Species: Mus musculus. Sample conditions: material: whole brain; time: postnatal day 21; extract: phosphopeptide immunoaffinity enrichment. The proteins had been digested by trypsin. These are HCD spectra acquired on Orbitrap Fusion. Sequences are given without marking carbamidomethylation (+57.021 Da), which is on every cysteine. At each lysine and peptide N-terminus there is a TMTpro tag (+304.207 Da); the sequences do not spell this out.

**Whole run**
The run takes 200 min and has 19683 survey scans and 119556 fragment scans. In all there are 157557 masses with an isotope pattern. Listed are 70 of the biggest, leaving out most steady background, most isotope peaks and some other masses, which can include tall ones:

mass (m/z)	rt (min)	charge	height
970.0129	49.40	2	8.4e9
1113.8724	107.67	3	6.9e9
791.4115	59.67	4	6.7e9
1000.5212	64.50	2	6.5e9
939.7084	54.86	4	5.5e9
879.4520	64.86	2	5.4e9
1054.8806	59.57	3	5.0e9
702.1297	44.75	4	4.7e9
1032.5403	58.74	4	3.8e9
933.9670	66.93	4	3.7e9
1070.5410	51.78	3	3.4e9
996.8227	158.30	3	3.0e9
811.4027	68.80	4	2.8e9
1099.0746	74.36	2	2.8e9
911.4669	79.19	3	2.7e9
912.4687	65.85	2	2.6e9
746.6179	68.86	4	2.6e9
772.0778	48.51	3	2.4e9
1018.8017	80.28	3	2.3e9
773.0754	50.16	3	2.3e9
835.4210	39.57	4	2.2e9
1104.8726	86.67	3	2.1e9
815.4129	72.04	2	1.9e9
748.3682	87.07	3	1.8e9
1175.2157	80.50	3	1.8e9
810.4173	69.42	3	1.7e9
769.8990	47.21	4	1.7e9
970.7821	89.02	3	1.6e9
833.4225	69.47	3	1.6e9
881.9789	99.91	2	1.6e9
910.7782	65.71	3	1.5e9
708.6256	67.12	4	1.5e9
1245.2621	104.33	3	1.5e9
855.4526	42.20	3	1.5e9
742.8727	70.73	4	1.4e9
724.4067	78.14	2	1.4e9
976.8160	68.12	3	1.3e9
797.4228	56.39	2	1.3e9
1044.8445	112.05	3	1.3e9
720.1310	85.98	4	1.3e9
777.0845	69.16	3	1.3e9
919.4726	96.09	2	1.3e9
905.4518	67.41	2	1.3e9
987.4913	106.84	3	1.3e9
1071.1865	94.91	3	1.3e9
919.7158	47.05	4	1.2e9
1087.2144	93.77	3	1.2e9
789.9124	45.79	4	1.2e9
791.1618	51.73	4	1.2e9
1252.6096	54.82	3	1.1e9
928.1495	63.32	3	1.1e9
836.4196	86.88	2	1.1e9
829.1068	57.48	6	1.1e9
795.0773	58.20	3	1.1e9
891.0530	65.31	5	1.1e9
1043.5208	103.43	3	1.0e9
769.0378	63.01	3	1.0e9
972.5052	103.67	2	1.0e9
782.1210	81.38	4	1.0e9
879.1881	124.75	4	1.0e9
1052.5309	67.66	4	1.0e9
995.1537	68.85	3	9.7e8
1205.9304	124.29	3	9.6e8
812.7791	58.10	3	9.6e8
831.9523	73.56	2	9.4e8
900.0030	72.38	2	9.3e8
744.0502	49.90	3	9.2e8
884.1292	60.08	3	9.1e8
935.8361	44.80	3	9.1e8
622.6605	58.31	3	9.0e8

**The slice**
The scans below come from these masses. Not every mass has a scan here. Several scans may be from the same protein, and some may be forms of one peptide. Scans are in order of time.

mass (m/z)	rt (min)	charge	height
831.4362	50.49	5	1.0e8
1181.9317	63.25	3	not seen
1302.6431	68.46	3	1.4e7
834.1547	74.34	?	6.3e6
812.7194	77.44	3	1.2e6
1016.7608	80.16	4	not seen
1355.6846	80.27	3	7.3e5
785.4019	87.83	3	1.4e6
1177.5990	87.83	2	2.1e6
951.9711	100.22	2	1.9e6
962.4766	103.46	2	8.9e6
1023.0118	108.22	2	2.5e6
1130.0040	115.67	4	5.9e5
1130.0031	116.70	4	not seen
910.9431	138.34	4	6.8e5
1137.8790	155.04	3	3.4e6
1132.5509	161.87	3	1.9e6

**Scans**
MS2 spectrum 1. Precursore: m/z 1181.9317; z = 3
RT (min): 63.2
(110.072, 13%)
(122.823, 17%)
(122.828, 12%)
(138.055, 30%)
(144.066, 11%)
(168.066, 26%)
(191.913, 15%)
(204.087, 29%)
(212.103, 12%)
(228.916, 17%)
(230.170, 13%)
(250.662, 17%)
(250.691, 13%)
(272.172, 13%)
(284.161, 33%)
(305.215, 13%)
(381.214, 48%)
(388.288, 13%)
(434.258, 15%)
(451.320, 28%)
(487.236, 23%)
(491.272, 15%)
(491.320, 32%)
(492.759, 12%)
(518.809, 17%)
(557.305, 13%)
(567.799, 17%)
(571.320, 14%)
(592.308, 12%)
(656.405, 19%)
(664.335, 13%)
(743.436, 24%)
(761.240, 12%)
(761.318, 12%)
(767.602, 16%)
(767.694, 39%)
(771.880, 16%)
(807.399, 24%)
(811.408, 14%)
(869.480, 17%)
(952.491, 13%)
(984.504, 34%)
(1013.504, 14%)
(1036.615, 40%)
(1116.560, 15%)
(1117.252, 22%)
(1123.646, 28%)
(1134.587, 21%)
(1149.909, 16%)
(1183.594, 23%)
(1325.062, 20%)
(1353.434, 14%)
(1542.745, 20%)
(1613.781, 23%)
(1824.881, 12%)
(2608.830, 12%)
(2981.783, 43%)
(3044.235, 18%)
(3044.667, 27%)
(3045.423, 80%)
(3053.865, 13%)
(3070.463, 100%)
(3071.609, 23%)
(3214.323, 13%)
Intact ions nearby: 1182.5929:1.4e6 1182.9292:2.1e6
Peaks accounted for: no assignments
Sequences that fit: none found

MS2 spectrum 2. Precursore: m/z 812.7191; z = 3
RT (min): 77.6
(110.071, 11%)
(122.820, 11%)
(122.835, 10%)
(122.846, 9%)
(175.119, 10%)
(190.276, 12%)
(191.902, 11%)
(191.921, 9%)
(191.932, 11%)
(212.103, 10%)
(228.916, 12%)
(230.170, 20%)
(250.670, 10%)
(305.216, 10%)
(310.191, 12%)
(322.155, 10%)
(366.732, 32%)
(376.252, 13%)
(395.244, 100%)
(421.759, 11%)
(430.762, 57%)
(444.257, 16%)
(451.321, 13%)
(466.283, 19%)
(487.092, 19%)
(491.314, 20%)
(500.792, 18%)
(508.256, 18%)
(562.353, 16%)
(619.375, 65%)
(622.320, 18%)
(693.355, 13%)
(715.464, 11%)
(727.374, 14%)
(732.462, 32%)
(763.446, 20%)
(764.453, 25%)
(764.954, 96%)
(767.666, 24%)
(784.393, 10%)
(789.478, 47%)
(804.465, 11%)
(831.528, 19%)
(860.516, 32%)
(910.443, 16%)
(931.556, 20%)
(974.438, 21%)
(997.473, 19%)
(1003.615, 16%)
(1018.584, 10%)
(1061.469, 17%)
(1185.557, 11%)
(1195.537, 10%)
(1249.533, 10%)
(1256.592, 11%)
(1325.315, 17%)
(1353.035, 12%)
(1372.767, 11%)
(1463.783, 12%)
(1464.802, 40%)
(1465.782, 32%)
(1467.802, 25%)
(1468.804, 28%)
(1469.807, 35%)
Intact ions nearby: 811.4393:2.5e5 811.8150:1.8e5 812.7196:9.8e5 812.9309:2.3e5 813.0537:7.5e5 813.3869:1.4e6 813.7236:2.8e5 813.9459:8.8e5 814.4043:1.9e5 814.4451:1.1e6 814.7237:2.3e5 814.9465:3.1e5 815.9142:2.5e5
Peaks accounted for:
  175.12 y1 +R
  322.16 y2 +M[+15.9949]
  508.26 y4 +SV
  562.35 b3 +SGL
  619.38 b4 +G
  732.46 b5 +L
  789.48 b6 +G
  860.52 b7 +A
  931.56 b8 +A
  1018.58 b9 +S
  444.26 y4-CH4SO
  727.37 y7-CH4SO
  784.39 y8-CH4SO
  974.44 y10-H3PO4
  1061.47 y11-H3PO4
  305.22 cleaved tag
Sequences that fit:
1. SGLGLGAASASTSGS[+79.9663]GPADSVM[+15.9949]R (0.90)
2. SGLGLGAASASTS[+79.9663]GSGPADSVM[+15.9949]R (0.05)
The peaks do not settle the modification site.
From: Microtubule-associated protein 6 (Map6, Q7TSJ2)

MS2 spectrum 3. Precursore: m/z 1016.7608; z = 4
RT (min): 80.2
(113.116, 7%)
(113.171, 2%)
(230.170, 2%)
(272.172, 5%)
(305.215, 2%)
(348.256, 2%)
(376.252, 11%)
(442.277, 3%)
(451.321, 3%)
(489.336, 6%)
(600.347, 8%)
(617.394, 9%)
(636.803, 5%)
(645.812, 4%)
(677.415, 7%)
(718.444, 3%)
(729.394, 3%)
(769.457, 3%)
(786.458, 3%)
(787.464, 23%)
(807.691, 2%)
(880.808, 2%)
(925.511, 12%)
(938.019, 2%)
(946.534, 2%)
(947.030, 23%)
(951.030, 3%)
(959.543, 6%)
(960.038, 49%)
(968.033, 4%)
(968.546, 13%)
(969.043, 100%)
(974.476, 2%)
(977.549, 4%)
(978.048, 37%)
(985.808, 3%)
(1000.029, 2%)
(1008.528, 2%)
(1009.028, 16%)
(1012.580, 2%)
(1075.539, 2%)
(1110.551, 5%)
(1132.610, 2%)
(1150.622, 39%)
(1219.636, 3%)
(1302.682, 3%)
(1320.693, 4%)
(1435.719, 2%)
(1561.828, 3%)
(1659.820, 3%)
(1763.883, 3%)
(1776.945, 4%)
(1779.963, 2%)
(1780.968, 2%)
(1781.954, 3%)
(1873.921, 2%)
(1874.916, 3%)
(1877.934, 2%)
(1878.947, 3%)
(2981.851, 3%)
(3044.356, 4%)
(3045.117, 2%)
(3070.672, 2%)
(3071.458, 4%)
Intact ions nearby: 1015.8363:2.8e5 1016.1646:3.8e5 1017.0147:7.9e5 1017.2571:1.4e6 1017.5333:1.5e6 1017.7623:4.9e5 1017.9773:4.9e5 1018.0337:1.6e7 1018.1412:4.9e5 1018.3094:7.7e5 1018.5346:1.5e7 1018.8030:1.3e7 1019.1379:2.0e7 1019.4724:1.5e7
Peaks accounted for:
  451.32 y1 +K
  677.42 y3 +PE
  376.25 b1 +A
  974.48 b6
  348.26 a1
  305.22 cleaved tag
Sequences that fit:
1. APDQEETNTLVANTS[+79.9663]NSNGLKADQAEPEK (0.20)
2. APDQEETNTLVANTSNS[+79.9663]NGLKADQAEPEK (0.20)
3. APDQEETNTLVANT[+79.9663]SNSNGLKADQAEPEK (0.10)
4. APDQEETNT[+79.9663]LVANTSNSNGLKADQAEPEK (0.10)
The peaks do not settle the modification site.
From: Proton-coupled zinc antiporter SLC30A1 (Slc30a1, Q60738), if the peptide is right

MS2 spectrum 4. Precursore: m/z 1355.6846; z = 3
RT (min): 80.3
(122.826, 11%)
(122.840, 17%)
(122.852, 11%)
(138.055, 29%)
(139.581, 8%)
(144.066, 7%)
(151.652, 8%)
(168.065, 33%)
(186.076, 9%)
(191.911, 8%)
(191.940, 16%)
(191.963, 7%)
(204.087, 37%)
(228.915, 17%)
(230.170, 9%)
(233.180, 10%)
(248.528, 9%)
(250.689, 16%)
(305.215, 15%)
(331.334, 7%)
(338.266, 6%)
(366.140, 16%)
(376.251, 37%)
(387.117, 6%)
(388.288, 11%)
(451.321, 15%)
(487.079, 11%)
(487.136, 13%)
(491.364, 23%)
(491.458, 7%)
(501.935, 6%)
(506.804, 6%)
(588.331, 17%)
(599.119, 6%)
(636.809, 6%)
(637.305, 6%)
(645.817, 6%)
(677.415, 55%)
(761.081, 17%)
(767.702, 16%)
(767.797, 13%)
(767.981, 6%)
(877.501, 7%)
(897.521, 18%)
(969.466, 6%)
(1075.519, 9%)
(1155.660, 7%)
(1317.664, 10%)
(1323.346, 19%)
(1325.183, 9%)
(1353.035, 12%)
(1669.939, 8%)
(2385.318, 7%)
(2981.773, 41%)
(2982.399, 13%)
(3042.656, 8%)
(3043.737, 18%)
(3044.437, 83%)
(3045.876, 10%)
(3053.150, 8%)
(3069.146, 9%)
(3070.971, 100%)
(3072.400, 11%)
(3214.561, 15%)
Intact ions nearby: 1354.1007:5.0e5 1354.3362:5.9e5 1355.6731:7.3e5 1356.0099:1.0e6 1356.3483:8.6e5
Peaks accounted for:
  451.32 y1 +K
  677.42 y3 +PE
  877.50 y5 +AE
  897.52 y11^2
  376.25 b1 +A
  588.33 b3 +PD
  1075.52 b7
  305.22 cleaved tag
Sequences that fit:
1. APDQEETNT[+79.9663]LVANTSNSNGLKADQAEPEK picked at isotope +1 (0.30)
2. APDQEETNTLVANTS[+79.9663]NSNGLKADQAEPEK picked at isotope +1 (0.15)
3. APDQEETNTLVANT[+79.9663]SNSN[+0.9840]GLKADQAEPEK (0.15)
4. APDQEETNTLVANTSNS[+79.9663]NGLKADQAEPEK picked at isotope +1 (0.15)
From: Proton-coupled zinc antiporter SLC30A1 (Slc30a1, Q60738), if the peptide is right

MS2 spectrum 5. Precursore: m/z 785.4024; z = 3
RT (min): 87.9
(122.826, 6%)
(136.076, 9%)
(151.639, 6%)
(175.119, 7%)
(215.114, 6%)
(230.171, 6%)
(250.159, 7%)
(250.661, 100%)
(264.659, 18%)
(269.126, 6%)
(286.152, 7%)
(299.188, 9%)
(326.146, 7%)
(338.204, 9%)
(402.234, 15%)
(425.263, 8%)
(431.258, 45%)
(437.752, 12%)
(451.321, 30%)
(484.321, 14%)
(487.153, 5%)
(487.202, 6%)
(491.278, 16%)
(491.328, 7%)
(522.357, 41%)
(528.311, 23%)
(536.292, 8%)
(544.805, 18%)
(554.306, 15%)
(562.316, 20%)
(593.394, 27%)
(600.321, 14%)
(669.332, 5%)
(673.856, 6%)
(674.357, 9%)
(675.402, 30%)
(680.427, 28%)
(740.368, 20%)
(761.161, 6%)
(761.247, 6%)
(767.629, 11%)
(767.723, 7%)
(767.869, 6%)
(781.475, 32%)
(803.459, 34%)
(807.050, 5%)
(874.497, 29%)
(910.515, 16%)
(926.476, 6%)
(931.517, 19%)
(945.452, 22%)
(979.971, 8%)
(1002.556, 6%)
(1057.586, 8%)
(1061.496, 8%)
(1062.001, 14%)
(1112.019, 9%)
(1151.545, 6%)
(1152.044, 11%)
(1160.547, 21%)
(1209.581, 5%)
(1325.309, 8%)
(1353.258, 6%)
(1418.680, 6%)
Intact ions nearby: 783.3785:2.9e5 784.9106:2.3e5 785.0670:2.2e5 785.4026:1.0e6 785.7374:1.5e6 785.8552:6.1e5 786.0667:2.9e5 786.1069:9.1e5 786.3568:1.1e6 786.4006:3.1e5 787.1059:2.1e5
Peaks accounted for:
  451.32 y1 +K
  522.36 y2 +A
  593.39 y3 +A
  680.43 y4 +S
  781.48 y5 +T
  910.52 y6 +E
  1057.59 y7 +F
  491.28 b2 +AD
  562.32 b3 +A
  675.40 b4 +L
  803.46 b5 +Q
  874.50 b6 +A
  931.52 b7 +G
  1002.56 b8 +A
  1151.55 b9-H2O
Sequences that fit:
1. ADALQAGAS[+79.9663]QFETSAAK (0.99)
From: Vesicle-associated membrane protein 2 (Vamp2, P63044) (or a close relative)

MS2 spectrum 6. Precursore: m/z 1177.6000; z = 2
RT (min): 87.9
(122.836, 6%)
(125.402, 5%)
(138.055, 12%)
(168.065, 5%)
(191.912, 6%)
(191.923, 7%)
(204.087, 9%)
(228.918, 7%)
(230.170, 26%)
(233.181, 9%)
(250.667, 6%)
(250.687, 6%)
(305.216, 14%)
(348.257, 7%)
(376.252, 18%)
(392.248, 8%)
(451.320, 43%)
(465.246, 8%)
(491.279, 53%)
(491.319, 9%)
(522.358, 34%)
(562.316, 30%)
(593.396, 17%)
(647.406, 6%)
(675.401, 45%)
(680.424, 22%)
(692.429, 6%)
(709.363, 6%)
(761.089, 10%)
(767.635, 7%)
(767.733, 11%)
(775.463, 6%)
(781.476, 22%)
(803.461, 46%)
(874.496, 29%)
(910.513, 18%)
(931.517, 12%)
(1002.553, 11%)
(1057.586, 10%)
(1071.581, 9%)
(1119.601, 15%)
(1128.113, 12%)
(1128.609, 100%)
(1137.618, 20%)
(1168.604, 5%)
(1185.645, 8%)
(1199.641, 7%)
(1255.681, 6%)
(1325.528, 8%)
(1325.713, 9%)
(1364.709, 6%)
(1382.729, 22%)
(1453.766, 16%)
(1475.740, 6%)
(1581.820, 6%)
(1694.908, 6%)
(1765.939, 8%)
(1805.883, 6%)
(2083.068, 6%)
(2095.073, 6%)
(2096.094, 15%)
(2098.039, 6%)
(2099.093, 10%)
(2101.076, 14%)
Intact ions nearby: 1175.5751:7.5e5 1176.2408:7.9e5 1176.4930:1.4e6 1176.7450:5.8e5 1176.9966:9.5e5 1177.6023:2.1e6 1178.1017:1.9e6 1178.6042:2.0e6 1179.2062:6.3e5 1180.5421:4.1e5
Same neutral mass as scan 5, at another charge and at about the same time. The peaks in common include scan 5's b8, y1, y2, y3, y4, y5, y6 and y7.
Peaks accounted for:
  451.32 y1 +K
  522.36 y2 +A
  593.40 y3 +A
  680.42 y4 +S
  781.48 y5 +T
  910.51 y6 +E
  1057.59 y7 +F
  1185.65 y8 +Q
  376.25 b1 +A
  491.28 b2 +D
  562.32 b3 +A
  675.40 b4 +L
  803.46 b5 +Q
  874.50 b6 +A
  931.52 b7 +G
  1002.55 b8 +A
  1325.71 y10-H3PO4
  1382.73 y11-H3PO4
  1453.77 y12-H3PO4
  1581.82 y13-H3PO4
  1694.91 y14-H3PO4
  1765.94 y15-H3PO4
  1071.58 b9-H3PO4
  1199.64 b10-H3PO4
  1475.74 b12-H3PO4
  348.26 a1
  647.41 a4
  775.46 a5
  1128.61 precursor-H3PO4^2
  1168.60 precursor-H2O^2
  305.22 cleaved tag
Sequences that fit:
1. ADALQAGAS[+79.9663]QFETSAAK (0.99)
From: Vesicle-associated membrane protein 2 (Vamp2, P63044) (or a close relative)

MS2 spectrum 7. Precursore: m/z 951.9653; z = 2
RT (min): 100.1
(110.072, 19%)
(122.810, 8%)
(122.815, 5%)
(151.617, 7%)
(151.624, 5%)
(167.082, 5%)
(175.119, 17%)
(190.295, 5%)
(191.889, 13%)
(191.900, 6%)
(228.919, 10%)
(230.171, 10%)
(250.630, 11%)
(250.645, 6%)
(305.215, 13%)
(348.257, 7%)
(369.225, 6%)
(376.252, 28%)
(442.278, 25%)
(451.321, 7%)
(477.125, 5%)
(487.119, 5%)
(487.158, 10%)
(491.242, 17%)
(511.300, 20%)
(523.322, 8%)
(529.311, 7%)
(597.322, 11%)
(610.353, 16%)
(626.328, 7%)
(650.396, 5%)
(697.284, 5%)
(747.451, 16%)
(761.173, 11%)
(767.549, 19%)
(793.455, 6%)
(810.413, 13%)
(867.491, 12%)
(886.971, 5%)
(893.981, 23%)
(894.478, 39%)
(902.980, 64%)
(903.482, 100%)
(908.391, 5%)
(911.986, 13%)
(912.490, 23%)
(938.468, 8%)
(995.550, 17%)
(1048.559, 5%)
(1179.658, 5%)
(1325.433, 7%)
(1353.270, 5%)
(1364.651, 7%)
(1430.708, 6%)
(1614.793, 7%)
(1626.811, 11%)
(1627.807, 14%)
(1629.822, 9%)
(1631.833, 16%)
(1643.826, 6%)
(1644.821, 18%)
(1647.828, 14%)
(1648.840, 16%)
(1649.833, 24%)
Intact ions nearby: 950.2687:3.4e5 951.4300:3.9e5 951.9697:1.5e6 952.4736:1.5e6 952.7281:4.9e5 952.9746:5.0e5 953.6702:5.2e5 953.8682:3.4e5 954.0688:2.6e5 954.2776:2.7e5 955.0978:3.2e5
Peaks accounted for:
  175.12 y1 +R
  867.49 y7
  376.25 b1 +A
  523.32 b2 +F
  610.35 b3 +S
  938.47 b6-H3PO4
  348.26 a1
  902.98 precursor-H3PO4^2
  110.07 imm H
  305.22 cleaved tag
  903.48 precursor-H3PO4^2 iso1
Sequences that fit:
1. AFSQS[+79.9663]MNLTVHQR (0.60)
From: Zinc finger protein ZFP2 (Zfp2, P08043), if the peptide is right

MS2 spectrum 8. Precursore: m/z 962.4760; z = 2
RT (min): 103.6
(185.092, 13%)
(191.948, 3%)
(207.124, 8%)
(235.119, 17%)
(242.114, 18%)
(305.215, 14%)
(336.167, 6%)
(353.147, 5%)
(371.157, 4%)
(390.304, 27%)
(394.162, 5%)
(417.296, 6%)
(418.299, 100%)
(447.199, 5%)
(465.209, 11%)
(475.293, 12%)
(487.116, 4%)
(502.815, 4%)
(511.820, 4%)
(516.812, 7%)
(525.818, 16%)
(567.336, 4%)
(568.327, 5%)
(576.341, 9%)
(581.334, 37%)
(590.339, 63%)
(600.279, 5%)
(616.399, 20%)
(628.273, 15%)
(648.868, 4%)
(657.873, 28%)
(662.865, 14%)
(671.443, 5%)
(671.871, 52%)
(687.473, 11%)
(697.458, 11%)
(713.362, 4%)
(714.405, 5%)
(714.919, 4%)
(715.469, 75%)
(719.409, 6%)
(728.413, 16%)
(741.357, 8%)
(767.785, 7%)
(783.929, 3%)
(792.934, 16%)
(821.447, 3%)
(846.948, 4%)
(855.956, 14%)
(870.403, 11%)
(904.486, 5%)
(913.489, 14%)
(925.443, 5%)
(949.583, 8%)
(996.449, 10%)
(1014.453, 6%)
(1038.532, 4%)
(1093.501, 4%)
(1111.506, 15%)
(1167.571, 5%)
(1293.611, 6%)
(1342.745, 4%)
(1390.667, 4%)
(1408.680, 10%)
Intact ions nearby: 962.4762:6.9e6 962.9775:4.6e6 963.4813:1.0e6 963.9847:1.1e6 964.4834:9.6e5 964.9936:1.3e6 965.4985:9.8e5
Peaks accounted for:
  418.30 b1 +I
  616.40 b3 +PT
  715.47 b4 +V
  949.58 b6 +PH
  525.82 b7^2 +T
  590.34 b8^2 +E
  1342.75 b9 +Y
  671.87 b9^2
  728.41 b10^2 +I
  792.93 b11^2 +E
  821.45 b12^2 +G
  185.09 y2-H3PO4
  242.11 y3-H3PO4
  371.16 y4-H3PO4
  1014.45 y9-H3PO4
  1111.51 y10-H3PO4
  1408.68 y13-H3PO4
  697.46 b4-H2O
  516.81 b7-H2O^2
  581.33 b8-H2O^2
  662.87 b9-H2O^2
  719.41 b10-H2O^2
  783.93 b11-H2O^2
  855.96 b13-H3PO4^2
  390.30 a1
  687.47 a4
  913.49 precursor-H3PO4^2
  207.12 int PH-CO
  235.12 int PH
  336.17 int PHT
  394.16 int TEY
  465.21 int PHTE
  628.27 int PHTEY
  741.36 int PHTEYI
  305.22 cleaved tag
Sequences that fit:
1. IPTVPHTEYIEGS[+79.9663]P (0.99)
From: Microtubule-associated protein 6 (Map6, Q7TSJ2)

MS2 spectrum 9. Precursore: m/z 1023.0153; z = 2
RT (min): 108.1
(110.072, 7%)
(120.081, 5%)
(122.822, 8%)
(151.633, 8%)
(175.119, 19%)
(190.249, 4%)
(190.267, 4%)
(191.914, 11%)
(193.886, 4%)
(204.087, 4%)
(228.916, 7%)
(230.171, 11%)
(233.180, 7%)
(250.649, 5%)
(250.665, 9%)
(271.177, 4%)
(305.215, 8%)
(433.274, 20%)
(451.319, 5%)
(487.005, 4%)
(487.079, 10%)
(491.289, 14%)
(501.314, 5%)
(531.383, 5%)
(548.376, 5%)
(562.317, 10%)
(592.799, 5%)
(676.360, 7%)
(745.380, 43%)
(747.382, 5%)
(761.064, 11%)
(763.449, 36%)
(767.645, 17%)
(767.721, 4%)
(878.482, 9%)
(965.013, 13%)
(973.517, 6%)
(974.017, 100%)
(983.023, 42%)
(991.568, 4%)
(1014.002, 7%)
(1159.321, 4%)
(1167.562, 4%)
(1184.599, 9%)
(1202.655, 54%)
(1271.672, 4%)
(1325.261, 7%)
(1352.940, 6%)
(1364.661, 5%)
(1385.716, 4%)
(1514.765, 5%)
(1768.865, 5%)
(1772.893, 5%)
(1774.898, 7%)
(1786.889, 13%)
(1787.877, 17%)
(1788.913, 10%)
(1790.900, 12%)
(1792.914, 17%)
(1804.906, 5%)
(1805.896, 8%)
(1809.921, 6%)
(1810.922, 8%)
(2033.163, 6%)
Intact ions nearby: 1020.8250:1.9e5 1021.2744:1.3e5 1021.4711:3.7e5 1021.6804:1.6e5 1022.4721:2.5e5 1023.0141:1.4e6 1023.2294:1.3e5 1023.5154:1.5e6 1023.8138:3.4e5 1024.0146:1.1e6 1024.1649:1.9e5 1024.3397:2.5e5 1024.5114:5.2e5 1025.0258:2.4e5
Peaks accounted for:
  175.12 y1 +R
  501.31 y4 +NVI
  763.45 y6 +VY
  878.48 y7 +D
  991.57 y8 +L
  1202.66 y10 +PN
  433.27 b1 +Q
  562.32 b2 +E
  676.36 b3 +N
  271.18 y2-NH3
  1271.67 y11-H3PO4
  1385.72 y12-H3PO4
  1514.77 y13-H3PO4
  745.38 b4-H3PO4
  1184.60 b8-H3PO4
  974.02 precursor-H3PO4^2
  1014.00 precursor-H2O^2
  305.22 cleaved tag
Sequences that fit:
1. QENS[+79.9663]PNLDVYNVIR (0.90)
From: Layilin (Layn, Q8C351)

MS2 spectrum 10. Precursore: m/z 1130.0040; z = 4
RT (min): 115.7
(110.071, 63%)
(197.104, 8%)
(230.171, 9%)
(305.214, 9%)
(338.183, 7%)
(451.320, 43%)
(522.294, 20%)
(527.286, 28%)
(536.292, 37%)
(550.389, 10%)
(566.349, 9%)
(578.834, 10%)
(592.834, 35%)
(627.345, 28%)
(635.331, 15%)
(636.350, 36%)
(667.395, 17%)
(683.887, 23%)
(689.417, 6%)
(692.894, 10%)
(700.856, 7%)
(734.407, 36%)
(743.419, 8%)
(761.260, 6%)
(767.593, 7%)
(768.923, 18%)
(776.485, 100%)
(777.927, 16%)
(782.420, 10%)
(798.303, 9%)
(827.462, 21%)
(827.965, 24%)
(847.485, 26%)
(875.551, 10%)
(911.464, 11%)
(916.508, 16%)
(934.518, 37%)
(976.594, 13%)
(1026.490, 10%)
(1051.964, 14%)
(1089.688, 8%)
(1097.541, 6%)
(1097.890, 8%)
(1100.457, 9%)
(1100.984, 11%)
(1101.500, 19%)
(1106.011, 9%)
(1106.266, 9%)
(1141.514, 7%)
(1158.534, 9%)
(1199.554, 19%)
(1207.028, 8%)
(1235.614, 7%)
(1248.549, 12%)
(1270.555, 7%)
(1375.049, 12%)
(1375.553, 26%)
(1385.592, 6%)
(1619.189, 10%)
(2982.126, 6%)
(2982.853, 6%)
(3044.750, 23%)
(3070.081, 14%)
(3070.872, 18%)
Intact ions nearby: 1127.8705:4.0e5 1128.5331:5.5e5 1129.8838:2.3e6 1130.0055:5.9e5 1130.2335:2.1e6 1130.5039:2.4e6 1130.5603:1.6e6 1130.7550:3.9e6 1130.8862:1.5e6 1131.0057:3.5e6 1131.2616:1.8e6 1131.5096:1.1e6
Peaks accounted for:
  451.32 y1 +K
  566.35 y2 +D
  667.40 y3 +T
  782.42 y4 +D
  911.46 y5 +E
  1026.49 y6 +D
  1141.51 y7 +D
  1270.56 y8 +E
  1385.59 y9 +D
  635.33 b3 +SEN
  734.41 b4 +V
  847.49 b5 +L
  934.52 b6 +S
  536.29 b7^2 +H
  592.83 b8^2 +L
  636.35 b9^2 +S
  692.89 b10^2 +L
  743.42 b11^2 +T
  1375.05 y24-NH3^2
  916.51 b6-H2O
  527.29 b7-H2O^2
  627.35 b9-H2O^2
  683.89 b10-H2O^2
  777.93 b12-H3PO4^2
  827.46 b13-H3PO4^2
  338.18 int LSH
  110.07 imm H
  305.21 cleaved tag
  827.97 b13-H3PO4^2 iso1
  1375.55 y24-NH3^2 iso1
Sequences that fit:
1. SENVLSHLSLTS[+79.9663]VPNGFHEDGPGGSGGDDEDDEDTDK (0.80)
2. SENVLSHLS[+79.9663]LTSVPNGFHEDGPGGSGGDDEDDEDTDK (0.15)
The peaks do not settle the modification site.
From: PH and SEC7 domain-containing protein 2 (Psd2, Q6P1I6)

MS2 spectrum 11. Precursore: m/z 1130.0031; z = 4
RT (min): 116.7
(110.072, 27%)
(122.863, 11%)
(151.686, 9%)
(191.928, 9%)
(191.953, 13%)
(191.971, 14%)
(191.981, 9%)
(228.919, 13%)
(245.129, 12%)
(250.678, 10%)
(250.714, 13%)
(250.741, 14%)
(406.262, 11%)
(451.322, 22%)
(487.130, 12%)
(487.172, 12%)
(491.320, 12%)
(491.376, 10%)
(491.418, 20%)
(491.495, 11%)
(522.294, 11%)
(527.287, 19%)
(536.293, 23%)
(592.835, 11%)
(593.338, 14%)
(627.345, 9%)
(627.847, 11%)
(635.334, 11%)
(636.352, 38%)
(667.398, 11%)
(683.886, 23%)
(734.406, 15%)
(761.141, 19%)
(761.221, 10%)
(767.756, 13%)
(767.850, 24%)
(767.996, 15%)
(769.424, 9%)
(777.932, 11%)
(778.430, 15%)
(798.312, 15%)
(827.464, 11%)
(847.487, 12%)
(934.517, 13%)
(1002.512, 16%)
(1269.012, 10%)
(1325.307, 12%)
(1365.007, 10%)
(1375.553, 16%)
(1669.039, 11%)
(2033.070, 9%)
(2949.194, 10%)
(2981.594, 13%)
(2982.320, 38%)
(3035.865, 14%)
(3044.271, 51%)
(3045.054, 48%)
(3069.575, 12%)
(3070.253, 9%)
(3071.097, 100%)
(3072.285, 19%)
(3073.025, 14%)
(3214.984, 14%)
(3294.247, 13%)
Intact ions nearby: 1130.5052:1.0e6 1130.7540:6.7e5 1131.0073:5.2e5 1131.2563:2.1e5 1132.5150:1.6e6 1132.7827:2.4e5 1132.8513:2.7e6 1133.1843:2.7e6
Peaks accounted for:
  451.32 y1 +K
  667.40 y3 +TD
  635.33 b3 +SEN
  734.41 b4 +V
  847.49 b5 +L
  934.52 b6 +S
  536.29 b7^2 +H
  592.84 b8^2 +L
  1269.01 y22-H2O^2
  527.29 b7-H2O^2
  627.35 b9-H3PO4^2
  683.89 b10-H3PO4^2
  777.93 b12-H3PO4^2
  827.46 b13-H3PO4^2
  110.07 imm H
  593.34 b8^2 iso1
  627.85 b9-H3PO4^2 iso1
  778.43 b12-H3PO4^2 iso1
Sequences that fit:
1. SENVLSHLS[+79.9663]LTSVPNGFHEDGPGGSGGDDEDDEDTDK (0.75)
2. SENVLSHLSLTS[+79.9663]VPNGFHEDGPGGSGGDDEDDEDTDK (0.10)
The peaks do not settle the modification site.
From: PH and SEC7 domain-containing protein 2 (Psd2, Q6P1I6)

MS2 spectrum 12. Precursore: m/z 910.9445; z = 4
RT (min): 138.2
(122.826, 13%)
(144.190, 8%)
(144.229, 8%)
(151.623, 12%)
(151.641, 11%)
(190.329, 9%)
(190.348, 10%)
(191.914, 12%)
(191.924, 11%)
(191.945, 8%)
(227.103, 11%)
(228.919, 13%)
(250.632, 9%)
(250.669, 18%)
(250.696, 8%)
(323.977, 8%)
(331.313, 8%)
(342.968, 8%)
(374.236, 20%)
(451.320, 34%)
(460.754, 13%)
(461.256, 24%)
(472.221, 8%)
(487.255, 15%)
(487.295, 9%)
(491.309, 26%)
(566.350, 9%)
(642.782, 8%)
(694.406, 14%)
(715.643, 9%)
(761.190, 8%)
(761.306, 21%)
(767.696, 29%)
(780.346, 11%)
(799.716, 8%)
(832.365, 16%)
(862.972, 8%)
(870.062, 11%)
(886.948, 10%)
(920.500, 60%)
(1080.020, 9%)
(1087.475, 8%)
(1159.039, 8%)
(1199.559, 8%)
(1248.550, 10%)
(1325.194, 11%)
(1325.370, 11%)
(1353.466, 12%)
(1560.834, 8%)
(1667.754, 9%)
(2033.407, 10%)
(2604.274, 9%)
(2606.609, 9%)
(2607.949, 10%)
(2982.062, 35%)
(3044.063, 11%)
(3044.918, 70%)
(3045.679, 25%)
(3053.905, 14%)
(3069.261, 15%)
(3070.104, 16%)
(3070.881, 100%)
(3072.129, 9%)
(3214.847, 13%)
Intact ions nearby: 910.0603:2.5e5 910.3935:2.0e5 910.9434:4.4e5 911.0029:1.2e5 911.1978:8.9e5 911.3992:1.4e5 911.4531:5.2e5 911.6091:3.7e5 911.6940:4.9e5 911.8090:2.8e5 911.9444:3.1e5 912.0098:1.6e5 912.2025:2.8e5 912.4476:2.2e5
Peaks accounted for: no assignments
Sequences that fit: no confident match

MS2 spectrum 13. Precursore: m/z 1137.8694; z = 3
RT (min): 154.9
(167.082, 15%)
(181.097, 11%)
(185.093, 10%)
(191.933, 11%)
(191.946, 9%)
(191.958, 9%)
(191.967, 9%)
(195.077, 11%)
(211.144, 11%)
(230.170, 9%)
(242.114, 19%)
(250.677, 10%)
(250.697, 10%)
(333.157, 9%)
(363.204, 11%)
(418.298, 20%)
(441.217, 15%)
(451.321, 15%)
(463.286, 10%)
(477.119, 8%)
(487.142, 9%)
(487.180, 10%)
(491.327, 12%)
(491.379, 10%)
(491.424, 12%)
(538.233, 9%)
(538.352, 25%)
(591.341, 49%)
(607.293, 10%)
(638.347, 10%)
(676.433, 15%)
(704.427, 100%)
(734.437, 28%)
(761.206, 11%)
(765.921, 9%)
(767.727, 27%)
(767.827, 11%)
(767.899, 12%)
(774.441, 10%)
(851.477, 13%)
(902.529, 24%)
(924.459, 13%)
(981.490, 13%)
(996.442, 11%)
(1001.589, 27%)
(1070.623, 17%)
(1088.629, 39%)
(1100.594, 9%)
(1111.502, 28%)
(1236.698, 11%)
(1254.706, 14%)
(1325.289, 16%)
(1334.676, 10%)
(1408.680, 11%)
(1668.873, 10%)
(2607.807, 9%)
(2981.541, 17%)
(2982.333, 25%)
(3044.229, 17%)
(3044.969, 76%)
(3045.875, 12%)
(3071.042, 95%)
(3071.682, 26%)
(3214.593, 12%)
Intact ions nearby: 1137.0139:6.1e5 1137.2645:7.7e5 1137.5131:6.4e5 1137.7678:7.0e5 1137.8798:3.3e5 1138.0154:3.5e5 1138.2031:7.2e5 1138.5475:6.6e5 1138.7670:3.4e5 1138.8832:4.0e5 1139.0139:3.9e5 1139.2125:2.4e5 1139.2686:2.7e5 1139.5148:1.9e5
Peaks accounted for:
  463.29 b2 +GT
  591.34 b3 +Q
  704.43 b4 +L
  902.53 b6 +PT
  1001.59 b7 +V
  1088.63 b8 +S
  185.09 y2-H3PO4
  242.11 y3-H3PO4
  1111.50 y10-H3PO4
  1408.68 y13-H3PO4
  981.49 y18-H3PO4^2
  1070.62 b8-H2O
  1254.71 b10-H3PO4
  1334.68 b10-H2O
  676.43 a4
  441.22 int PPVM[+15.9949]
Sequences that fit:
1. GTQLPTVSPS[+79.9663]PPVM[+15.9949]IPTVPHTEYIEGS[+79.9663]P (0.80)
2. GTQLPTVSPS[+79.9663]PPVM[+15.9949]IPTVPHT[+79.9663]EYIEGSP (0.05)
The peaks do not settle the modification site.
From: Microtubule-associated protein 6 (Map6, Q7TSJ2)

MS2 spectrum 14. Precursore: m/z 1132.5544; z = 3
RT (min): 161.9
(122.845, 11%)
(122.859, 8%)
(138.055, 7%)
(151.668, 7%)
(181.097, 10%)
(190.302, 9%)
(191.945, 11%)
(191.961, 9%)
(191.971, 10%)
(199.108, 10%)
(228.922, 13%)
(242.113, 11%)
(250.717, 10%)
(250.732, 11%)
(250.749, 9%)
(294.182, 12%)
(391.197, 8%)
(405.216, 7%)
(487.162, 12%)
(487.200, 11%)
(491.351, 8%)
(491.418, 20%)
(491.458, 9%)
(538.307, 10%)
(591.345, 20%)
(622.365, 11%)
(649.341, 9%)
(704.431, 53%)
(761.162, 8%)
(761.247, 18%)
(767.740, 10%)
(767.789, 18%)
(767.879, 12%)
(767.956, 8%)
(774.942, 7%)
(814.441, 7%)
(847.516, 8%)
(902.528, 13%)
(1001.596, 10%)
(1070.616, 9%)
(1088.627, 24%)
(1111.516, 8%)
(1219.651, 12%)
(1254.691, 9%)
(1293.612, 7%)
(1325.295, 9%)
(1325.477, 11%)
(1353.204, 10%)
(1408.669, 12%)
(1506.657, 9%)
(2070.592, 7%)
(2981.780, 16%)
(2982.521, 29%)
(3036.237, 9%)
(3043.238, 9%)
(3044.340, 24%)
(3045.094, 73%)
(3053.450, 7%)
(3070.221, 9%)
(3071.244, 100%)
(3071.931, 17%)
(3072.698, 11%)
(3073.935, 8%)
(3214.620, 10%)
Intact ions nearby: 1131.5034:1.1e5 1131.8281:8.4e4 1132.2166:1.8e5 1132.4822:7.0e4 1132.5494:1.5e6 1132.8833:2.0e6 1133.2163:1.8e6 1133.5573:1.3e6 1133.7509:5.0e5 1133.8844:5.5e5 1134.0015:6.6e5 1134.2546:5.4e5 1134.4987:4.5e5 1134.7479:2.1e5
Peaks accounted for:
  1506.66 y13
  591.35 b3 +GTQ
  704.43 b4 +L
  902.53 b6 +PT
  1001.60 b7 +V
  1088.63 b8 +S
  242.11 y3-H3PO4
  1111.52 y10-H3PO4
  1408.67 y13-H3PO4
  1070.62 b8-H2O
Sequences that fit:
1. GTQLPTVSPS[+79.9663]PPVMIPTVPHTEYIEGS[+79.9663]P (0.70)
2. GTQLPTVSPS[+79.9663]PPVMIPTVPHT[+79.9663]EYIEGSP (0.10)
3. GTQLPTVSPS[+79.9663]PPVMIPT[+79.9663]VPHTEYIEGSP (0.10)
The peaks do not settle the modification site.
From: Microtubule-associated protein 6 (Map6, Q7TSJ2)

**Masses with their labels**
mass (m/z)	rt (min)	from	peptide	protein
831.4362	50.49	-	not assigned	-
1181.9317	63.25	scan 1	not assigned	-
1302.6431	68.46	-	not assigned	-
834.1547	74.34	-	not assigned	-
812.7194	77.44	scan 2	SGLGLGAASASTSGS[+79.9663]GPADSVM[+15.9949]R (site uncertain)	Map6
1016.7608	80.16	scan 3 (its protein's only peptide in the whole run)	APDQEETNTLVANTS[+79.9663]NSNGLKADQAEPEK (only a guess)	Slc30a1, if the peptide is right (rests on one peptide)
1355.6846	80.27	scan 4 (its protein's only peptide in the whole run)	APDQEETNT[+79.9663]LVANTSNSNGLKADQAEPEK picked at isotope +1 (only a guess)	Slc30a1, if the peptide is right (rests on one peptide)
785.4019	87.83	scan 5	ADALQAGAS[+79.9663]QFETSAAK	Vamp2 (or a close relative)
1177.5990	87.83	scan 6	ADALQAGAS[+79.9663]QFETSAAK	Vamp2 (or a close relative)
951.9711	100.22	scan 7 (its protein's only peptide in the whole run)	AFSQS[+79.9663]MNLTVHQR (uncertain)	Zfp2, if the peptide is right (rests on one peptide)
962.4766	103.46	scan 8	IPTVPHTEYIEGS[+79.9663]P	Map6
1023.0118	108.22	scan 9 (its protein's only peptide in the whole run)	QENS[+79.9663]PNLDVYNVIR	Layn (rests on one peptide)
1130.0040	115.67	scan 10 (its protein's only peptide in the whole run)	SENVLSHLSLTS[+79.9663]VPNGFHEDGPGGSGGDDEDDEDTDK (site uncertain)	Psd2 (rests on one peptide)
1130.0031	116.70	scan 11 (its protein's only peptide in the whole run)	SENVLSHLS[+79.9663]LTSVPNGFHEDGPGGSGGDDEDDEDTDK (site uncertain)	Psd2 (rests on one peptide)
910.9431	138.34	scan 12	not assigned	-
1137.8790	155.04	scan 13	GTQLPTVSPS[+79.9663]PPVM[+15.9949]IPTVPHTEYIEGS[+79.9663]P (site uncertain)	Map6
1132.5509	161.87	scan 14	GTQLPTVSPS[+79.9663]PPVMIPTVPHTEYIEGS[+79.9663]P (site uncertain)	Map6

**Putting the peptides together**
- Scans 2, 8, 13 and 14: 3 peptides of Microtubule-associated protein 6 (Map6, Q7TSJ2). These scans cover residues 98-120 and 879-906 of its 906 residues.